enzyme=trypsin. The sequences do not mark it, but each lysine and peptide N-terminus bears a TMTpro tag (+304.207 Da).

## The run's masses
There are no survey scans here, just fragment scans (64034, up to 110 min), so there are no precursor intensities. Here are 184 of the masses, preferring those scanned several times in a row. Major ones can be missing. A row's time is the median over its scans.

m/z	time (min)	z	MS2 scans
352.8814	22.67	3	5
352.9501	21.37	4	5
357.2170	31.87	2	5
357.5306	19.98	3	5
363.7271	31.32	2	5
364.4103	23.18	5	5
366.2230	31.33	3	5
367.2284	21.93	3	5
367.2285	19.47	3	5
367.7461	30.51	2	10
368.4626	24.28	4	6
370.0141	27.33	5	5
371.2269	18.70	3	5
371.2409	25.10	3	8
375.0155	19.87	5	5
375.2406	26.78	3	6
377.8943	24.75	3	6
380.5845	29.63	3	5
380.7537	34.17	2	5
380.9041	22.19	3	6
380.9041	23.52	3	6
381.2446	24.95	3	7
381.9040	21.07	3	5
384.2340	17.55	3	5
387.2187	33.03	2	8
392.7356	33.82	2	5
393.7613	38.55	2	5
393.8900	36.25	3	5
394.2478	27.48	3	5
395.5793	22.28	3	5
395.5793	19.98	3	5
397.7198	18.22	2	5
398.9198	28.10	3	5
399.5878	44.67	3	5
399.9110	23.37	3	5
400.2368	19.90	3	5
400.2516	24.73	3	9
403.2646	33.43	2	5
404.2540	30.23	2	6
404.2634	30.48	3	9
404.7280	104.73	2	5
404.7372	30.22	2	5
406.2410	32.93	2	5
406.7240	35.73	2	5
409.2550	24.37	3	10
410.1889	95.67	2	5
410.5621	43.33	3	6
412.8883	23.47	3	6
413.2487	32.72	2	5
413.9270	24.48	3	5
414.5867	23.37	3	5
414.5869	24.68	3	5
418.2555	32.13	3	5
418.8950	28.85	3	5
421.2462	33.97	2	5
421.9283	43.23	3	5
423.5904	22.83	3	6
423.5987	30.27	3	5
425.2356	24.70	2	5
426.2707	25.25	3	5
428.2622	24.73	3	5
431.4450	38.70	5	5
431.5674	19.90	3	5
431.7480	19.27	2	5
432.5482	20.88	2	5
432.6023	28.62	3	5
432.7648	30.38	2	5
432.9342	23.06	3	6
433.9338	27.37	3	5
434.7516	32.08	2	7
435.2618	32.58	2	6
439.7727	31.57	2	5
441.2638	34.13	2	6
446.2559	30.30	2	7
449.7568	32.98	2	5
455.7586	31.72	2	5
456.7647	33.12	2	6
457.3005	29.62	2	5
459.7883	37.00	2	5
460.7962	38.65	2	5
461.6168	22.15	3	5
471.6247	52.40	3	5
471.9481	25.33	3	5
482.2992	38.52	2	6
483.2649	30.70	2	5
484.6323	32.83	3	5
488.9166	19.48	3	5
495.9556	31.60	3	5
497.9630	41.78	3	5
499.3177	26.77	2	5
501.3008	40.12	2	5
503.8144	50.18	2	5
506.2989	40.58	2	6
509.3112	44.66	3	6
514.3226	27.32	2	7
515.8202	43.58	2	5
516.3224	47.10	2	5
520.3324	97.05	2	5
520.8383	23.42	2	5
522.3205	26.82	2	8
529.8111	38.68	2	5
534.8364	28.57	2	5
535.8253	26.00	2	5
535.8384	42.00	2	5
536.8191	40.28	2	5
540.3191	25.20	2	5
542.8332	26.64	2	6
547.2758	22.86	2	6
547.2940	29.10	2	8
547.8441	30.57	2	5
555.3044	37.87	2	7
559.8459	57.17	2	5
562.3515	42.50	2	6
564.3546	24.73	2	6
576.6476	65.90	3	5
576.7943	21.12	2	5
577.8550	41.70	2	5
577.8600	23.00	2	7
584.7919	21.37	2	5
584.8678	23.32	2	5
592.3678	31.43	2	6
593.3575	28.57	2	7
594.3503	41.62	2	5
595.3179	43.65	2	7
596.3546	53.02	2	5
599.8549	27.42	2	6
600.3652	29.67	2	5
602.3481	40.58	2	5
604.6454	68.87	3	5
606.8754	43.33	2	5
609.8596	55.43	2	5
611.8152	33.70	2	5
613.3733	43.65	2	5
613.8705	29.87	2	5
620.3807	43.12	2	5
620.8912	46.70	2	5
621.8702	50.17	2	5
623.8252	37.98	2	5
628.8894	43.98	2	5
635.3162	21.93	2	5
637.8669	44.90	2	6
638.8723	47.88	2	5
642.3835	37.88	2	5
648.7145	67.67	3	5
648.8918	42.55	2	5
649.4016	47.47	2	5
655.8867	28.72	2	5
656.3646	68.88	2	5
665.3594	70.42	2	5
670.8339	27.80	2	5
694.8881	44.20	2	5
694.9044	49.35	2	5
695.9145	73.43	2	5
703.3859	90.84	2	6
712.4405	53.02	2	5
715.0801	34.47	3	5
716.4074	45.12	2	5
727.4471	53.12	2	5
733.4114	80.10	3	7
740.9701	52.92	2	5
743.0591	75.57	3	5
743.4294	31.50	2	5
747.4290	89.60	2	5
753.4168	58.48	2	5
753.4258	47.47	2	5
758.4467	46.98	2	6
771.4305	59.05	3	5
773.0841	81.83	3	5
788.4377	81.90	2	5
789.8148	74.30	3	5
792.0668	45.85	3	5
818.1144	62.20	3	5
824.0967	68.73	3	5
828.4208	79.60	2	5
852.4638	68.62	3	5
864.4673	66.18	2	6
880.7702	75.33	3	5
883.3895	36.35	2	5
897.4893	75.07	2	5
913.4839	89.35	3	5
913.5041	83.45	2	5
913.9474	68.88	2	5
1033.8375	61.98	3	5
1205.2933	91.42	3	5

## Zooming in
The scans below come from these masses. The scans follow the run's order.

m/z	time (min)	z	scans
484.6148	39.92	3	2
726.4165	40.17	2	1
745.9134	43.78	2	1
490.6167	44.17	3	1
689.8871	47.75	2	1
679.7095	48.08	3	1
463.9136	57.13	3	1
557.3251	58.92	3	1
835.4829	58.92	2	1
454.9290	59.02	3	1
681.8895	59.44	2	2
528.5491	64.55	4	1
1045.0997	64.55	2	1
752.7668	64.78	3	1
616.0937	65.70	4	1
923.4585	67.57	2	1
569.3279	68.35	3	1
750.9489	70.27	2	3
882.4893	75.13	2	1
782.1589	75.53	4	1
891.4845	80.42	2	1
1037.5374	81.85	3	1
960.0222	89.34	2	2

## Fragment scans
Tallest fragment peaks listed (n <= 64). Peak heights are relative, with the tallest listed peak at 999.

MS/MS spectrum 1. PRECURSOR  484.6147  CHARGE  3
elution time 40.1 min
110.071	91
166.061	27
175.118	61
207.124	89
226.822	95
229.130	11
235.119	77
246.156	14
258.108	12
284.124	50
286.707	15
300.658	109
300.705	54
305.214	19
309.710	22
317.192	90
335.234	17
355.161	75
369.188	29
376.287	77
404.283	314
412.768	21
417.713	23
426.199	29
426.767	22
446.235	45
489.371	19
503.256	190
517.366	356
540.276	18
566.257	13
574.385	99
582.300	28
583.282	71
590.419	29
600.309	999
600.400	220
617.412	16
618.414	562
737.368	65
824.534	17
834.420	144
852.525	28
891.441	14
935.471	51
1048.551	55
Match: VITPHPGEAAR 0.99
Peak annotations: {"600.309": "y6", "618.414": "b3", "517.366": "b2", "404.283": "b1", "600.400": "b3-H2O", "503.256": "y5", "834.420": "y8", "300.658": "y6^2", "110.071": "imm H", "317.192": "y3", "207.124": "internal PH-CO", "235.119": "internal PH", "376.287": "a1", "355.161": "internal PGEA", "583.282": "y6-NH3", "737.368": "y7", "175.118": "y1", "1048.551": "y10", "935.471": "y9", "284.124": "internal PGE", "446.235": "y4", "590.419": "a3", "369.188": "y7^2", "426.199": "internal PGEAA", "582.300": "y6-H2O", "852.525": "b5", "417.713": "y8^2", "426.767": "b5^2", "489.371": "a2", "305.214": "whole tag", "824.534": "a5", "246.156": "y2", "258.108": "internal GEA", "229.130": "y2-NH3"}

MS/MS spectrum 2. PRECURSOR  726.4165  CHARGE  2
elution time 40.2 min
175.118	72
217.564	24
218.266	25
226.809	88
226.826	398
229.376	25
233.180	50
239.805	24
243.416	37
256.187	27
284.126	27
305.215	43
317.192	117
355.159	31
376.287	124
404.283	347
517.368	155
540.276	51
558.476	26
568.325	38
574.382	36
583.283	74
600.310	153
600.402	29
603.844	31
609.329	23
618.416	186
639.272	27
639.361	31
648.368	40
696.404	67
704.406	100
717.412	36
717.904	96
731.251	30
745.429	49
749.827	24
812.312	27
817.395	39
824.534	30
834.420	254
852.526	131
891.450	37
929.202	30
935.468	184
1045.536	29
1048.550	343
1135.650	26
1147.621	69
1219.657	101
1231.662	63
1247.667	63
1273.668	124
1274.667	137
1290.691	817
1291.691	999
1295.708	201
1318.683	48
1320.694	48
Same neutral mass as scan 1, at another charge and at about the same time. The peaks in common include scan 1's b3, b5, y1, y3, y6, y8, y9 and y10.
Match: VITPHPGEAAR 0.99
Peak annotations: {"404.283": "b1", "1048.550": "y10", "834.420": "y8", "618.416": "b3", "935.468": "y9", "517.368": "b2", "600.310": "y6", "852.526": "b5", "376.287": "a1", "317.192": "y3", "717.904": "parent-NH3^2", "583.283": "y6-NH3", "175.118": "y1", "305.215": "whole tag", "817.395": "y8-NH3", "568.325": "b8^2", "717.412": "parent-H2O^2", "603.844": "b9^2", "639.361": "b10^2", "355.159": "internal PGEA", "824.534": "a5", "600.402": "b3-H2O", "284.126": "internal PGE", "1135.650": "b8"}

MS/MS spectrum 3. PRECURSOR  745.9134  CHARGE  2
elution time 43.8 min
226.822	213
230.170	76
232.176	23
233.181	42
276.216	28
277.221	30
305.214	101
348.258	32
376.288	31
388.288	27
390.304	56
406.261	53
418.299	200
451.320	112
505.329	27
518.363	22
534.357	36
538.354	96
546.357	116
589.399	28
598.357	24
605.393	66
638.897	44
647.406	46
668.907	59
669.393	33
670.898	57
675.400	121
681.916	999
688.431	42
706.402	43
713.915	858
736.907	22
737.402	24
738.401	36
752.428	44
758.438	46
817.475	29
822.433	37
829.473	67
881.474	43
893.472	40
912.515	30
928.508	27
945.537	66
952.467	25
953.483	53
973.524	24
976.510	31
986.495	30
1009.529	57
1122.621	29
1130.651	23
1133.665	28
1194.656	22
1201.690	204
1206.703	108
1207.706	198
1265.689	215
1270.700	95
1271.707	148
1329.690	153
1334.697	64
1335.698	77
Match: LQEM(ox)AM(ox)K 0.90
Peak annotations: {"713.915": "parent-CH4SO^2", "418.299": "b1", "675.400": "b3", "546.357": "b2", "451.320": "y1", "305.214": "whole tag", "829.473": "b5-CH4SO", "605.393": "y3-CH4SO", "1009.529": "y6-CH4SO", "390.304": "a1", "758.438": "b4-CH4SO", "647.406": "a3", "752.428": "y4-CH4SO", "881.474": "y5-CH4SO", "893.472": "b5", "822.433": "b4", "534.357": "y2-CH4SO", "669.393": "y3", "976.510": "b6-CH4SO", "598.357": "y2", "737.402": "parent-NH3^2", "736.907": "parent-H2O^2", "518.363": "a2"}

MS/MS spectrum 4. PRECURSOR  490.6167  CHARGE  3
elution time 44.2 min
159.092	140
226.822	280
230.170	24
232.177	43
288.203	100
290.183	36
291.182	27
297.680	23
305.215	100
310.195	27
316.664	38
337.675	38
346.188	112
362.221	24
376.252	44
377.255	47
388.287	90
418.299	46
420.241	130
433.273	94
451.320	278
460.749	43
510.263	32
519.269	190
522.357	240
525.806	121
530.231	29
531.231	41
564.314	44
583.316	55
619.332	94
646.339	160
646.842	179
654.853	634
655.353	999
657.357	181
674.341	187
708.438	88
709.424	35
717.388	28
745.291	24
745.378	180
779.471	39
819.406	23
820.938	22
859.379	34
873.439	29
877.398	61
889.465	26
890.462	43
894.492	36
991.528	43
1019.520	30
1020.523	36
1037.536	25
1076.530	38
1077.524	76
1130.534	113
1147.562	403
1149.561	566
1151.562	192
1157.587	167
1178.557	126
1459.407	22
Match: DRDAWAK 0.99
Peak annotations: {"451.320": "y1", "522.357": "y2", "674.341": "b3-NH3", "745.378": "b4-NH3", "159.092": "imm W", "420.241": "b1", "525.806": "y6^2", "346.188": "b3^2", "305.215": "whole tag", "708.438": "y3", "991.528": "a6", "779.471": "y4", "337.675": "b3-NH3^2", "1020.523": "b6 13C", "894.492": "y5", "510.263": "b6^2", "1019.520": "b6"}

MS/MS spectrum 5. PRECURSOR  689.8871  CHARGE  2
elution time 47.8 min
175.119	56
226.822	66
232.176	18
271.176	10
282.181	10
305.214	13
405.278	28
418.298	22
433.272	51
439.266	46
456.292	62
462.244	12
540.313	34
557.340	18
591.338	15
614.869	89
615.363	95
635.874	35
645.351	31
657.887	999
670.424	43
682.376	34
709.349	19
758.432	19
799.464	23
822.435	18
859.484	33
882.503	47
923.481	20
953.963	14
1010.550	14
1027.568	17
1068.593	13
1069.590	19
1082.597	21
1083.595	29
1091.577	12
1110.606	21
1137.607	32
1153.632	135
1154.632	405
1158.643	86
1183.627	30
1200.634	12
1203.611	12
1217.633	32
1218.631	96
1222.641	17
Match: QM(ox)EITPAIR 0.90
Peak annotations: {"657.887": "parent-CH4SO^2", "456.292": "y4", "175.119": "y1", "433.272": "b1", "882.503": "y8-CH4SO", "439.266": "y4-NH3", "670.424": "y6", "540.313": "y5-NH3", "859.484": "b5-CH4SO", "645.351": "b3-CH4SO", "405.278": "a1", "799.464": "y7", "923.481": "b5", "758.432": "b4-CH4SO", "709.349": "b3", "822.435": "b4", "557.340": "y5", "1027.568": "b7-CH4SO", "305.214": "whole tag", "1091.577": "b7", "271.176": "y2-NH3"}

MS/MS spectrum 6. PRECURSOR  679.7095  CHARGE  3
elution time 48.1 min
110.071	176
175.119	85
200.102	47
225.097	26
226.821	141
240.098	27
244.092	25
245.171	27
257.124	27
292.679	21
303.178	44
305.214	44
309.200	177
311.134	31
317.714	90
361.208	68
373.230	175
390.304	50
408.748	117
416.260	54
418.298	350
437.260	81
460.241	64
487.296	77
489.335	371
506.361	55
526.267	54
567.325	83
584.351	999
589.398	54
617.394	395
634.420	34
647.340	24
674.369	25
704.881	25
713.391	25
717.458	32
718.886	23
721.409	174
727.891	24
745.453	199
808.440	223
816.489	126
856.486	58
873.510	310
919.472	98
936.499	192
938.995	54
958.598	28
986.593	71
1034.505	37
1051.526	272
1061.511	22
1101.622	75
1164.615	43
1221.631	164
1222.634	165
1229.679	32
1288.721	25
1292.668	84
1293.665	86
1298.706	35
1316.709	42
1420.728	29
Match: LAQQAGIDQSHPALQR 0.99
Peak annotations: {"584.351": "y5", "617.394": "b3", "489.335": "b2", "418.298": "b1", "873.510": "b6", "1051.526": "y9", "808.440": "y7", "745.453": "b4", "936.499": "y8", "110.071": "imm H", "721.409": "y6", "1222.634": "y11 13C", "1221.631": "y11", "816.489": "b5", "919.472": "y8-NH3", "1293.665": "y12 13C", "175.119": "y1", "1292.668": "y12", "567.325": "y5-NH3", "487.296": "y4", "1101.622": "b8", "986.593": "b7", "361.208": "y6^2", "460.241": "y8-NH3^2", "856.486": "b6-NH3", "526.267": "y9^2", "589.398": "a3", "416.260": "y3", "390.304": "a1", "200.102": "internal AQ", "305.214": "whole tag", "303.178": "y2", "1164.615": "y10", "1316.709": "b10", "1034.505": "y9-NH3", "1298.706": "b10-H2O", "717.458": "a4", "1229.679": "b9", "1420.728": "y13", "958.598": "a7", "257.124": "internal QQ", "225.097": "internal SH", "1288.721": "a10", "244.092": "internal DQ", "292.679": "y5^2"}

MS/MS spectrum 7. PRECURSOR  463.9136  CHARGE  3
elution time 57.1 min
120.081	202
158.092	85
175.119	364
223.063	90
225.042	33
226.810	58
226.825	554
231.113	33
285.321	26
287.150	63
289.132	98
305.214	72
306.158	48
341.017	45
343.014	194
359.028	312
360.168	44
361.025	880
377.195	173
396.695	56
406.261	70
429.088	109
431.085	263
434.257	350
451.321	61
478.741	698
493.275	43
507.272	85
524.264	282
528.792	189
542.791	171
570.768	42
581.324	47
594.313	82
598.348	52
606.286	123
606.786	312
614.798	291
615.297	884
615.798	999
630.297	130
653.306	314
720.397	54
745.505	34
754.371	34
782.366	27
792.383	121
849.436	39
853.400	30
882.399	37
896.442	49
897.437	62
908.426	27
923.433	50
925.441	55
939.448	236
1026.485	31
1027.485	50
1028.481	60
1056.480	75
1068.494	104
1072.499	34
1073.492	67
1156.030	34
Match: EFREFAMR 0.99
Peak annotations: {"478.741": "y7^2", "175.119": "y1", "434.257": "b1", "653.306": "y5", "524.264": "y4", "939.448": "y7-NH3", "120.081": "imm F", "377.195": "y3", "542.791": "b6^2", "792.383": "y6-NH3", "289.132": "y2-NH3", "507.272": "b5^2", "158.092": "y1-NH3", "305.214": "whole tag", "406.261": "a1", "396.695": "y6-NH3^2", "720.397": "b3-NH3", "306.158": "y2", "581.324": "b2", "360.168": "y3-NH3", "849.436": "b4-NH3"}

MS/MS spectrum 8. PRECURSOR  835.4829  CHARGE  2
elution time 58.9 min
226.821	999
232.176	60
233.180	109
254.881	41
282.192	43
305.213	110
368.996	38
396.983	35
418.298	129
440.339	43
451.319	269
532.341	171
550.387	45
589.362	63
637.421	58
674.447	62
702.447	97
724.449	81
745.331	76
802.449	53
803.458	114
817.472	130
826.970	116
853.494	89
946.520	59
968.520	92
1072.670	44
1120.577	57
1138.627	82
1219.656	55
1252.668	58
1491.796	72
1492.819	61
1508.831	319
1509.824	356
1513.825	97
Match: LNGIDESSVK 0.99
Peak annotations: {"451.319": "y1", "532.341": "b2", "817.472": "b5", "418.298": "b1", "826.970": "parent-NH3^2", "305.213": "whole tag", "702.447": "b4", "968.520": "y6", "853.494": "y5", "1138.627": "y8", "724.449": "y4", "589.362": "b3", "674.447": "a4", "946.520": "b6", "1252.668": "y9", "637.421": "y3", "1120.577": "b8", "1219.656": "b9", "550.387": "y2"}

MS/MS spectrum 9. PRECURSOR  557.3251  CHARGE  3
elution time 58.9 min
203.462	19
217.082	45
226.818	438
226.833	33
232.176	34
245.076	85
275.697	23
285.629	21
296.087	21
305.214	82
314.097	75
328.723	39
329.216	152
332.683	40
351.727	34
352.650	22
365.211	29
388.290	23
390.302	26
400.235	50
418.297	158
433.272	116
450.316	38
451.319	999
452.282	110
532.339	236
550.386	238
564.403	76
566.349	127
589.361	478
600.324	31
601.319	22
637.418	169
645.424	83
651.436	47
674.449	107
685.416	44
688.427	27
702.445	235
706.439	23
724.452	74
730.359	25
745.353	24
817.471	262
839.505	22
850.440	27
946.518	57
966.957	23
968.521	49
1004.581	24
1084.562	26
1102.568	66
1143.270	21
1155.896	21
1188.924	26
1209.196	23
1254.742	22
Same neutral mass as scan 8, in a different charge state and at about the same time. The peaks in common include scan 8's b4, b5, b6, y1, y2, y3, y4 and y6.
Match: LNGIDESSVK 0.99
Peak annotations: {"451.319": "y1", "589.361": "b3", "817.471": "b5", "550.386": "y2", "532.339": "b2", "702.445": "b4", "637.418": "y3", "418.297": "b1", "674.449": "a4", "245.076": "internal DE", "305.214": "whole tag", "724.452": "y4", "1102.568": "b8-H2O", "946.518": "b6", "968.521": "y6", "217.082": "internal ES", "685.416": "b4-NH3", "390.302": "a1", "275.697": "y2^2", "706.439": "y4-H2O"}

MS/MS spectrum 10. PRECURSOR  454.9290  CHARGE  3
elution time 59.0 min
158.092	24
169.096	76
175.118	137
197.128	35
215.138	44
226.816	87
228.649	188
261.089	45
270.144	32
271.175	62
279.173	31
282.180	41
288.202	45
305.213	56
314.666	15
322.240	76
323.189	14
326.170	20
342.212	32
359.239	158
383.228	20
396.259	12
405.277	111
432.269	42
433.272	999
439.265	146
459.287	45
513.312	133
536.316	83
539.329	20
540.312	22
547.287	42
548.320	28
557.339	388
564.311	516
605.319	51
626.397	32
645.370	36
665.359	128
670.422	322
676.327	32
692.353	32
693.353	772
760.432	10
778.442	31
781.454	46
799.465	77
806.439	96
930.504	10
Relative to scan 5, the neutral mass is about 15.99 Da lighter. The peaks in common include scan 5's b1, y1, y5, y6 and y7. Moved by the same mass: scan 5's b3 to 693.353, b4 to 806.439.
Match: QMEITPAIR 0.99
Peak annotations: {"433.272": "b1", "693.353": "b3", "564.311": "b2", "557.339": "y5", "670.422": "y6", "228.649": "y4^2", "359.239": "y3", "439.265": "y4-NH3", "175.118": "y1", "665.359": "a3", "405.277": "a1", "806.439": "b4", "536.316": "a2", "799.465": "y7", "169.096": "internal PA", "271.175": "y2-NH3", "305.213": "whole tag", "781.454": "y7-H2O", "288.202": "y2", "261.089": "internal ME", "215.138": "internal IT", "547.287": "b2-NH3", "282.180": "internal PAI", "197.128": "internal IT-H2O", "270.144": "internal TPA", "342.212": "y3-NH3", "676.327": "b3-NH3", "778.442": "a4", "279.173": "y5^2", "158.092": "y1-NH3", "540.312": "y5-NH3", "539.329": "y5-H2O", "383.228": "internal ITPA", "930.504": "y8"}

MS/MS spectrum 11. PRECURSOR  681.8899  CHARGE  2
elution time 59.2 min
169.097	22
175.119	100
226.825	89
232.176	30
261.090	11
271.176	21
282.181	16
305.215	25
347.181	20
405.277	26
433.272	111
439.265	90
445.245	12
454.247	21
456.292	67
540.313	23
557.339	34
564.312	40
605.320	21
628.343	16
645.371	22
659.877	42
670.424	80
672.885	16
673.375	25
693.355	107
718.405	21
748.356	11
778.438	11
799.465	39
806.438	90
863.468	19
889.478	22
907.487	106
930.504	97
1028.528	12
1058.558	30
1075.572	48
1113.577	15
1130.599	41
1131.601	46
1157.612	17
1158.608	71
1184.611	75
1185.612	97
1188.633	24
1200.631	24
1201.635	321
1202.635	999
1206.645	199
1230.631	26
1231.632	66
The same neutral mass as scan 10, at another charge and at about the same time. Shared peaks include scan 10's b2, b3, b4, y1, y5, y6, y7 and y8.
Match: QMEITPAIR 0.99
Peak annotations: {"433.272": "b1", "693.355": "b3", "907.487": "b5", "175.119": "y1", "930.504": "y8", "806.438": "b4", "439.265": "y4-NH3", "670.424": "y6", "456.292": "y4", "1075.572": "b7", "564.312": "b2", "799.465": "y7", "557.339": "y5", "1058.558": "b7-NH3", "405.277": "a1", "305.215": "whole tag", "673.375": "parent-NH3^2", "540.313": "y5-NH3", "889.478": "b5-H2O", "271.176": "y2-NH3", "672.885": "parent-H2O^2", "282.181": "internal PAI"}

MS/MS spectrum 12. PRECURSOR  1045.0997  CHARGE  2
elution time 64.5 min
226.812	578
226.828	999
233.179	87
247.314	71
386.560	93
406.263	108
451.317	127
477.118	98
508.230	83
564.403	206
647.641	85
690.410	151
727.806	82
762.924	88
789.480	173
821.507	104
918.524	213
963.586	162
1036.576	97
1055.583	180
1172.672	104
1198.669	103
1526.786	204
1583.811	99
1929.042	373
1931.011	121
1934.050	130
Match: TANVVEHAAAAADLK 0.99
Peak annotations: {"918.524": "b6", "564.403": "y2", "1055.583": "b7", "789.480": "b5", "963.586": "y7", "690.410": "b4", "451.317": "y1", "406.263": "b1", "821.507": "y5", "1036.576": "parent-NH3^2"}

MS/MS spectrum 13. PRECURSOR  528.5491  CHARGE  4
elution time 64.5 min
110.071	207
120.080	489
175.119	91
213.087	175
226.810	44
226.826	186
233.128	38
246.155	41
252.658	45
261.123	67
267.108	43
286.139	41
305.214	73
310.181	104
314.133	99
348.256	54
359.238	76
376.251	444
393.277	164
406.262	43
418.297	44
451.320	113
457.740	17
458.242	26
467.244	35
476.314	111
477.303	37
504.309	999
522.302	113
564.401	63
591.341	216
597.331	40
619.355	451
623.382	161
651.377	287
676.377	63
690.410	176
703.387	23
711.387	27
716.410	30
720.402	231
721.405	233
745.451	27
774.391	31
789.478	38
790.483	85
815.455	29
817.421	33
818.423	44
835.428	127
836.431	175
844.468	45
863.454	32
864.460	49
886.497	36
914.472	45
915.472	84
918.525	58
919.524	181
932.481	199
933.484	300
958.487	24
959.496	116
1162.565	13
Match: TANVVEHAAAAADLK plus a sodium ion in place of a proton (+21.982 Da), site not determined 0.40
Peak annotations: {"591.341": "b3", "110.071": "imm H", "690.410": "b4", "451.320": "y1", "305.214": "whole tag", "564.401": "y2", "918.525": "b6", "406.262": "b1", "597.331": "y9^2", "789.478": "b5", "477.303": "b2", "774.391": "b13^2", "711.387": "y11^2"}

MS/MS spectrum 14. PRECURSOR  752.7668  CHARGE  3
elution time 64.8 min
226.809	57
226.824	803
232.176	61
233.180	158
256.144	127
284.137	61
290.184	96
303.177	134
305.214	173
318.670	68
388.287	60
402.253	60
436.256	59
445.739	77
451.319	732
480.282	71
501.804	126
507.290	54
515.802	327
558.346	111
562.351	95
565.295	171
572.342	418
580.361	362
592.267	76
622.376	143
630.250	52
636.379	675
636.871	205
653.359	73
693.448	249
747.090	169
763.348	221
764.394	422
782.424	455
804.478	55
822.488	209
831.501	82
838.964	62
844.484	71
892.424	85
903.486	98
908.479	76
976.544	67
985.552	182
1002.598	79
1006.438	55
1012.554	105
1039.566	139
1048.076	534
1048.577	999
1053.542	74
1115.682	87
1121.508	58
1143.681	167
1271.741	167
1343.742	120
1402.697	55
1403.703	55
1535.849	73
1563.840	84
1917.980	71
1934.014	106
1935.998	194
Match: LRQ(deam)QQALQYELEK 0.50 or LRQQ(deam)QALQYELEK 0.40
Same sequence; the site is what is uncertain.
Peak annotations (top candidate): {"451.319": "y1", "636.379": "b8^2", "782.424": "b10^2", "572.342": "b7^2", "580.361": "y2", "515.802": "b6^2", "693.448": "y3", "822.488": "y4", "985.552": "y5", "305.214": "whole tag", "747.090": "parent-NH3^3", "1143.681": "b7", "1271.741": "b8", "903.486": "b12^2", "562.351": "y2-H2O", "1115.682": "a7", "1563.840": "b10", "831.501": "b4", "1535.849": "y10-H2O", "480.282": "b5^2", "838.964": "b11^2", "804.478": "y4-H2O", "507.290": "b6-NH3^2"}

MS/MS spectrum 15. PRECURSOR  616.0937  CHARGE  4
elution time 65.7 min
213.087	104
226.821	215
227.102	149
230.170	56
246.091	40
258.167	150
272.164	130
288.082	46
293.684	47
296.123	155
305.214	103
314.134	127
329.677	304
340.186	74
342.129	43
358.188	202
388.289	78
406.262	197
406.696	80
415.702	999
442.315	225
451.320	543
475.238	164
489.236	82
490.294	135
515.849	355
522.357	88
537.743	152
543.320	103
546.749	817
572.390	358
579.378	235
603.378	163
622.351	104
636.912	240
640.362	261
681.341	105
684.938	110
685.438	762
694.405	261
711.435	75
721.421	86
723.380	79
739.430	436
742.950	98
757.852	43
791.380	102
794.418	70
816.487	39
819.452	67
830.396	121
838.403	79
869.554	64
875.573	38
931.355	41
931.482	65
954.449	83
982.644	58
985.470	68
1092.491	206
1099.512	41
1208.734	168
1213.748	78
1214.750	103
Match: THDGDFDPELFKK 0.99
Peak annotations: {"415.702": "b5^2", "546.749": "b7^2", "685.438": "y6^2", "451.320": "y1", "572.390": "y4^2", "515.849": "y3^2", "329.677": "b3^2", "636.912": "y5^2", "442.315": "y2^2", "1092.491": "b7", "358.188": "b4^2", "406.262": "b1", "537.743": "b7-H2O^2", "227.102": "internal PE", "272.164": "b2^2", "830.396": "b5", "213.087": "internal DP", "305.214": "whole tag", "543.320": "b2", "742.950": "y7^2", "489.236": "b6^2", "406.696": "b5-H2O^2", "340.186": "internal PEL", "288.082": "internal DGD", "342.129": "internal DPE", "816.487": "y8^2"}
Probably mixed in: SFTVPDTVDGAK [z=3] - y2 522.357, y3 579.378, b3 640.362, y4 694.405, b4 739.430

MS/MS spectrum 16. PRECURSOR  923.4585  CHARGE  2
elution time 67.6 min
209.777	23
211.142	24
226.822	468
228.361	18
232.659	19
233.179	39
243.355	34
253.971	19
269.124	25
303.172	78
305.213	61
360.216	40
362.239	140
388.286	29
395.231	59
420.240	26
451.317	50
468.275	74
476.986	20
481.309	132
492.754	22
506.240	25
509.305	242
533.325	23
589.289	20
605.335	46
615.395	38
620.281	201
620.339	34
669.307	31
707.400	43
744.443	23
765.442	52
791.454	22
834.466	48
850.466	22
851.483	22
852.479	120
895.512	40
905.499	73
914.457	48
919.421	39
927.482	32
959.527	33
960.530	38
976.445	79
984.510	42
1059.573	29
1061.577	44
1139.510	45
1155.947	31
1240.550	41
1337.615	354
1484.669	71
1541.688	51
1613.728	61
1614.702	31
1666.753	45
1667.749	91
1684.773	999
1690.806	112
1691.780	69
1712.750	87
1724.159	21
Match: GFPTYGGLEGGAMER 0.99
Peak annotations: {"1337.615": "y13", "509.305": "b2", "620.281": "y6", "362.239": "b1", "481.309": "a2", "976.445": "y10", "1484.669": "y14", "305.213": "whole tag", "914.457": "parent-H2O^2", "1139.510": "y11", "707.400": "b4", "984.510": "b7", "1240.550": "y12", "919.421": "y9", "927.482": "b6", "669.307": "y13^2", "506.240": "y4"}

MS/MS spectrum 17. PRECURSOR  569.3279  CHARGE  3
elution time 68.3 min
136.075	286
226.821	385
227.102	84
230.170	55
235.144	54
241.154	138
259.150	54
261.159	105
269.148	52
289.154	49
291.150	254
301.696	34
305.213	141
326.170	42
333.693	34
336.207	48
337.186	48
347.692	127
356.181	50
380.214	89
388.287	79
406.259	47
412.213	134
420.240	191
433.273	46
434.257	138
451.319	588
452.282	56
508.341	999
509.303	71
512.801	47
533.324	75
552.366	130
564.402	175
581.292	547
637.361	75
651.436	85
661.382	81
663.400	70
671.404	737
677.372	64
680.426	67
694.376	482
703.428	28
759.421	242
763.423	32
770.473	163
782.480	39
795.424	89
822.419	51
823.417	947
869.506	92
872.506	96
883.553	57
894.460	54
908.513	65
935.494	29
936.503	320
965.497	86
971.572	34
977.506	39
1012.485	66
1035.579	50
Match: EM(ox)LEIVYGK 0.99
Peak annotations: {"508.341": "y2", "823.417": "b4", "671.404": "y3", "451.319": "y1", "581.292": "b2", "694.376": "b3", "936.503": "b5", "136.075": "imm Y", "759.421": "b4-CH4SO", "770.473": "y4", "305.213": "whole tag", "434.257": "b1", "872.506": "b5-CH4SO", "795.424": "a4", "908.513": "a5", "883.553": "y5", "1035.579": "b6", "336.207": "y3^2", "406.259": "a1", "971.572": "b6-CH4SO"}

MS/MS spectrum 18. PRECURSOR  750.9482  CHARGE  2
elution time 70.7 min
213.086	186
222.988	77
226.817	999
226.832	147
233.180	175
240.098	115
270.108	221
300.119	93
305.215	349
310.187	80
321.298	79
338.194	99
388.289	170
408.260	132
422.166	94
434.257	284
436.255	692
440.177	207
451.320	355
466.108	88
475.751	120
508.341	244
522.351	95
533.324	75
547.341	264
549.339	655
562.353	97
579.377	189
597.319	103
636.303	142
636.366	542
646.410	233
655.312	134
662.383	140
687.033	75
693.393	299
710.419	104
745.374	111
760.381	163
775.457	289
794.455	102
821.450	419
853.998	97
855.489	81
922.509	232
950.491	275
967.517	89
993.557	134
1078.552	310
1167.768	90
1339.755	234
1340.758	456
Match: ELVEFAGK 0.99
Peak annotations: {"451.320": "y1", "305.215": "whole tag", "775.457": "b4", "434.257": "b1", "547.341": "b2", "508.341": "y2", "646.410": "b3", "579.377": "y3", "993.557": "b6", "562.353": "y3-NH3", "855.489": "y5"}

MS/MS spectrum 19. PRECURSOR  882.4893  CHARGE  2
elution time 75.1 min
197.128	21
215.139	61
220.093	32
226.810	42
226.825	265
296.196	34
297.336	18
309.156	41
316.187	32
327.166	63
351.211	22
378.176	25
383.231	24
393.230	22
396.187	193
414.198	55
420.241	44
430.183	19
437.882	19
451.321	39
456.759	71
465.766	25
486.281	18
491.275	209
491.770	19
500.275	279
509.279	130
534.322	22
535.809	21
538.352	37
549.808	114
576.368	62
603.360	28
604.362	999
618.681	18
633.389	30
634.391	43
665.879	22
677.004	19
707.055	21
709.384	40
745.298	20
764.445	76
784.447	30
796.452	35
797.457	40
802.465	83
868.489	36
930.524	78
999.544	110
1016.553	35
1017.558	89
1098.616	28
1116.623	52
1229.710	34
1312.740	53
Match: DAIPTQSVLTITSN 0.99
Peak annotations: {"604.362": "b3", "491.275": "b2", "999.544": "b7-H2O", "1017.558": "b7", "802.465": "b5", "930.524": "b6", "327.166": "internal PTQ", "576.368": "a3", "215.139": "internal LT", "414.198": "internal PTQS", "1312.740": "b10-H2O", "1116.623": "b8", "420.241": "b1", "309.156": "internal PTQ-H2O", "1229.710": "b9", "316.187": "internal TIT", "220.093": "y2", "784.447": "b5-H2O", "1098.616": "b8-H2O", "383.231": "internal AIPT", "197.128": "internal LT-H2O"}

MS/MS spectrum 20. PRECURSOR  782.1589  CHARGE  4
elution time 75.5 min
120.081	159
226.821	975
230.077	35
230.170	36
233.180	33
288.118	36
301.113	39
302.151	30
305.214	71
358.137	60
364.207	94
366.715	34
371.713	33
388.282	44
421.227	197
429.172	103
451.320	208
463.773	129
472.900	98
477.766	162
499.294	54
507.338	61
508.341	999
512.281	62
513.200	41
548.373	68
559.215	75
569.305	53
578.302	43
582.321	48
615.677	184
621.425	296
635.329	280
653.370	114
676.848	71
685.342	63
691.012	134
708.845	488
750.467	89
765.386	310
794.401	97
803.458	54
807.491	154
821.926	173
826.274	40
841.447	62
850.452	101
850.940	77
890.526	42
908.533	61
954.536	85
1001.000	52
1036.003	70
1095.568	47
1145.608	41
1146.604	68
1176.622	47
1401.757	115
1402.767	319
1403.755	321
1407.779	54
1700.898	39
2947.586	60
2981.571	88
Match: GHLDNISNNM(ox)LLGADNAFTGEIGK 0.99
Peak annotations: {"508.341": "y2", "708.845": "b10^2", "765.386": "b11^2", "621.425": "y3", "635.329": "b9^2", "451.320": "y1", "421.227": "b5^2", "821.926": "b12^2", "477.766": "b6^2", "120.081": "imm F", "807.491": "y5", "364.207": "b4^2", "750.467": "y4", "954.536": "b6", "305.214": "whole tag", "1036.003": "b17^2", "512.281": "b7-H2O^2", "841.447": "b5", "908.533": "y6", "358.137": "internal GADN", "499.294": "b2", "569.305": "b8-H2O^2", "578.302": "b8^2", "890.526": "y6-H2O", "301.113": "internal ADN", "288.118": "internal TGE", "230.077": "internal DN"}

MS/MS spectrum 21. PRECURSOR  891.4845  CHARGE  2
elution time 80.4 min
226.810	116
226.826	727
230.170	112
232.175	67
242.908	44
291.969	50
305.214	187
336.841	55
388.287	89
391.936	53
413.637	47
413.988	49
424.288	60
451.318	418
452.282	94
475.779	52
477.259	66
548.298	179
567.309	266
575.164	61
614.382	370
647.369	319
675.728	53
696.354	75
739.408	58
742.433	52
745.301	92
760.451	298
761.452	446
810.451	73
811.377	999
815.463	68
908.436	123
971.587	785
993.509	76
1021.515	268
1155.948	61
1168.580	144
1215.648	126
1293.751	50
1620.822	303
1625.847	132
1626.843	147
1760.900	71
Match: FDEDPIFYK 0.99
Peak annotations: {"811.377": "b4", "971.587": "y5", "761.452": "y3", "451.318": "y1", "614.382": "y2", "1021.515": "b6", "567.309": "b2", "305.214": "whole tag", "1168.580": "b7", "1215.648": "y7", "908.436": "b5", "452.282": "b1", "696.354": "b3", "424.288": "a1"}

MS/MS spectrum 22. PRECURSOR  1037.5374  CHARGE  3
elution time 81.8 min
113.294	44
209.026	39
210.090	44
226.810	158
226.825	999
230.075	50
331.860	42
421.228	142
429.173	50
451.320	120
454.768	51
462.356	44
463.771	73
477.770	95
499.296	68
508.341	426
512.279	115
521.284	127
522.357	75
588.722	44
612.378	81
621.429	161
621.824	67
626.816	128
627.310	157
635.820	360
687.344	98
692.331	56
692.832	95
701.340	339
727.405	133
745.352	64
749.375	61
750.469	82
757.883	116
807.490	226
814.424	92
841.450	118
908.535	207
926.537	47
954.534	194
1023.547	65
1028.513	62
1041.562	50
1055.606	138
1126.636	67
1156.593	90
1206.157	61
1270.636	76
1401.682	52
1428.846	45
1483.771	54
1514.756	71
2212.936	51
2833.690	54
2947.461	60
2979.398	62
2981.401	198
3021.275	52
Compared with scan 20, this peptide measures about 15.02 Da lighter. The peaks in common include scan 20's b6, b6^2, y1, y2, y3, y4, y5 and y6. Moved by the same mass, divided by the ion's charge: scan 20's b10^2 to 701.340, b11^2 to 757.883, b12^2 to 814.424, b17^2 to 1028.513.
Match: GHLDNISN(deam)NMLLGADNAFTGEIGK 0.80 or GHLDNISNN(deam)MLLGADNAFTGEIGK 0.15
Same sequence; the site is what is uncertain.
Peak annotations (top candidate): {"508.341": "y2", "635.820": "b9^2", "701.340": "b10^2", "807.490": "y5", "908.535": "y6", "954.534": "b6", "621.429": "y3", "627.310": "b9-NH3^2", "421.228": "b5^2", "1055.606": "y7", "727.405": "b4", "626.816": "b9-H2O^2", "521.284": "b7^2", "451.320": "y1", "841.450": "b5", "757.883": "b11^2", "512.279": "b7-H2O^2", "477.770": "b6^2", "692.832": "b10-NH3^2", "814.424": "b12^2", "1156.593": "b8", "750.469": "y4", "612.378": "b3", "1270.636": "b9", "1514.756": "b11", "499.296": "b2", "1126.636": "y8", "1023.547": "b7-H2O", "1028.513": "b17^2", "749.375": "b11-NH3^2", "692.331": "b10-H2O^2", "1483.771": "y12", "1401.682": "b10", "454.768": "y6^2", "1041.562": "b7", "230.075": "internal DN", "926.537": "a6"}

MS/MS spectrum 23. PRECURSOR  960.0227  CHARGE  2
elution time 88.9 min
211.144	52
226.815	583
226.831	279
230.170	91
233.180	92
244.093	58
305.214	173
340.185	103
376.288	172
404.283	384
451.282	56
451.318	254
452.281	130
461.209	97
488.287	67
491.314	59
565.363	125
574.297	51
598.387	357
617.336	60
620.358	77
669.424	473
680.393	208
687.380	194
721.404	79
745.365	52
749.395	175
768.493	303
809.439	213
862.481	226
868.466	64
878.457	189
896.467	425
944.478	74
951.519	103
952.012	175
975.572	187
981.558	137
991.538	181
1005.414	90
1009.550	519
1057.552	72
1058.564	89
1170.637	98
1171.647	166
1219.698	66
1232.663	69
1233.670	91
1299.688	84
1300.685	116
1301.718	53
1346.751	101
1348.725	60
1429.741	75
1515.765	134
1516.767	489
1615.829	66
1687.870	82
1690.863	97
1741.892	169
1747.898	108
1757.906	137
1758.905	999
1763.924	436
Match: VSEEIIQELIGNDR 0.99
Peak annotations: {"404.283": "b1", "862.481": "b5", "687.380": "y6", "975.572": "b6", "749.395": "b4", "952.012": "parent-NH3^2 13C", "305.214": "whole tag", "376.288": "a1", "1515.765": "y13", "1300.685": "y11 13C", "951.519": "parent-NH3^2", "1170.637": "y10", "461.209": "y4", "1233.670": "b8 13C", "1058.564": "y9 13C", "1299.688": "y11", "721.404": "a4", "620.358": "b3", "944.478": "y8", "1057.552": "y9", "1232.663": "b8", "491.314": "b2", "574.297": "y5"}

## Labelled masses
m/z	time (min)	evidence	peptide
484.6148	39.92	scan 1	VITPHPGEAAR
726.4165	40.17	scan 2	VITPHPGEAAR
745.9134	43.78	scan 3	LQEM(ox)AM(ox)K
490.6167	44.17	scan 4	DRDAWAK
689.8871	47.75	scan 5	QM(ox)EITPAIR
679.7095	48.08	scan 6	LAQQAGIDQSHPALQR
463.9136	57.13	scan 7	EFREFAMR
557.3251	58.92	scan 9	LNGIDESSVK
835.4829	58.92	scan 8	LNGIDESSVK
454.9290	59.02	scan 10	QMEITPAIR
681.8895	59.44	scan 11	QMEITPAIR
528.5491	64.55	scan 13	TANVVEHAAAAADLK, carrying a sodium ion in place of a proton (+21.982 Da) at an undetermined site (only a guess)
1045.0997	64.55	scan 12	TANVVEHAAAAADLK
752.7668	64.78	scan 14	LRQ(deam)QQALQYELEK (site uncertain)
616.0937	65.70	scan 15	THDGDFDPELFKK
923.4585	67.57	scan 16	GFPTYGGLEGGAMER
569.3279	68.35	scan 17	EM(ox)LEIVYGK
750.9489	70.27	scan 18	ELVEFAGK
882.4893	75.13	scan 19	DAIPTQSVLTITSN
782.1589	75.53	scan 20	GHLDNISNNM(ox)LLGADNAFTGEIGK
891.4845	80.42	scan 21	FDEDPIFYK
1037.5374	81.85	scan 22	GHLDNISN(deam)NMLLGADNAFTGEIGK (site uncertain)
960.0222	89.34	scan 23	VSEEIIQELIGNDR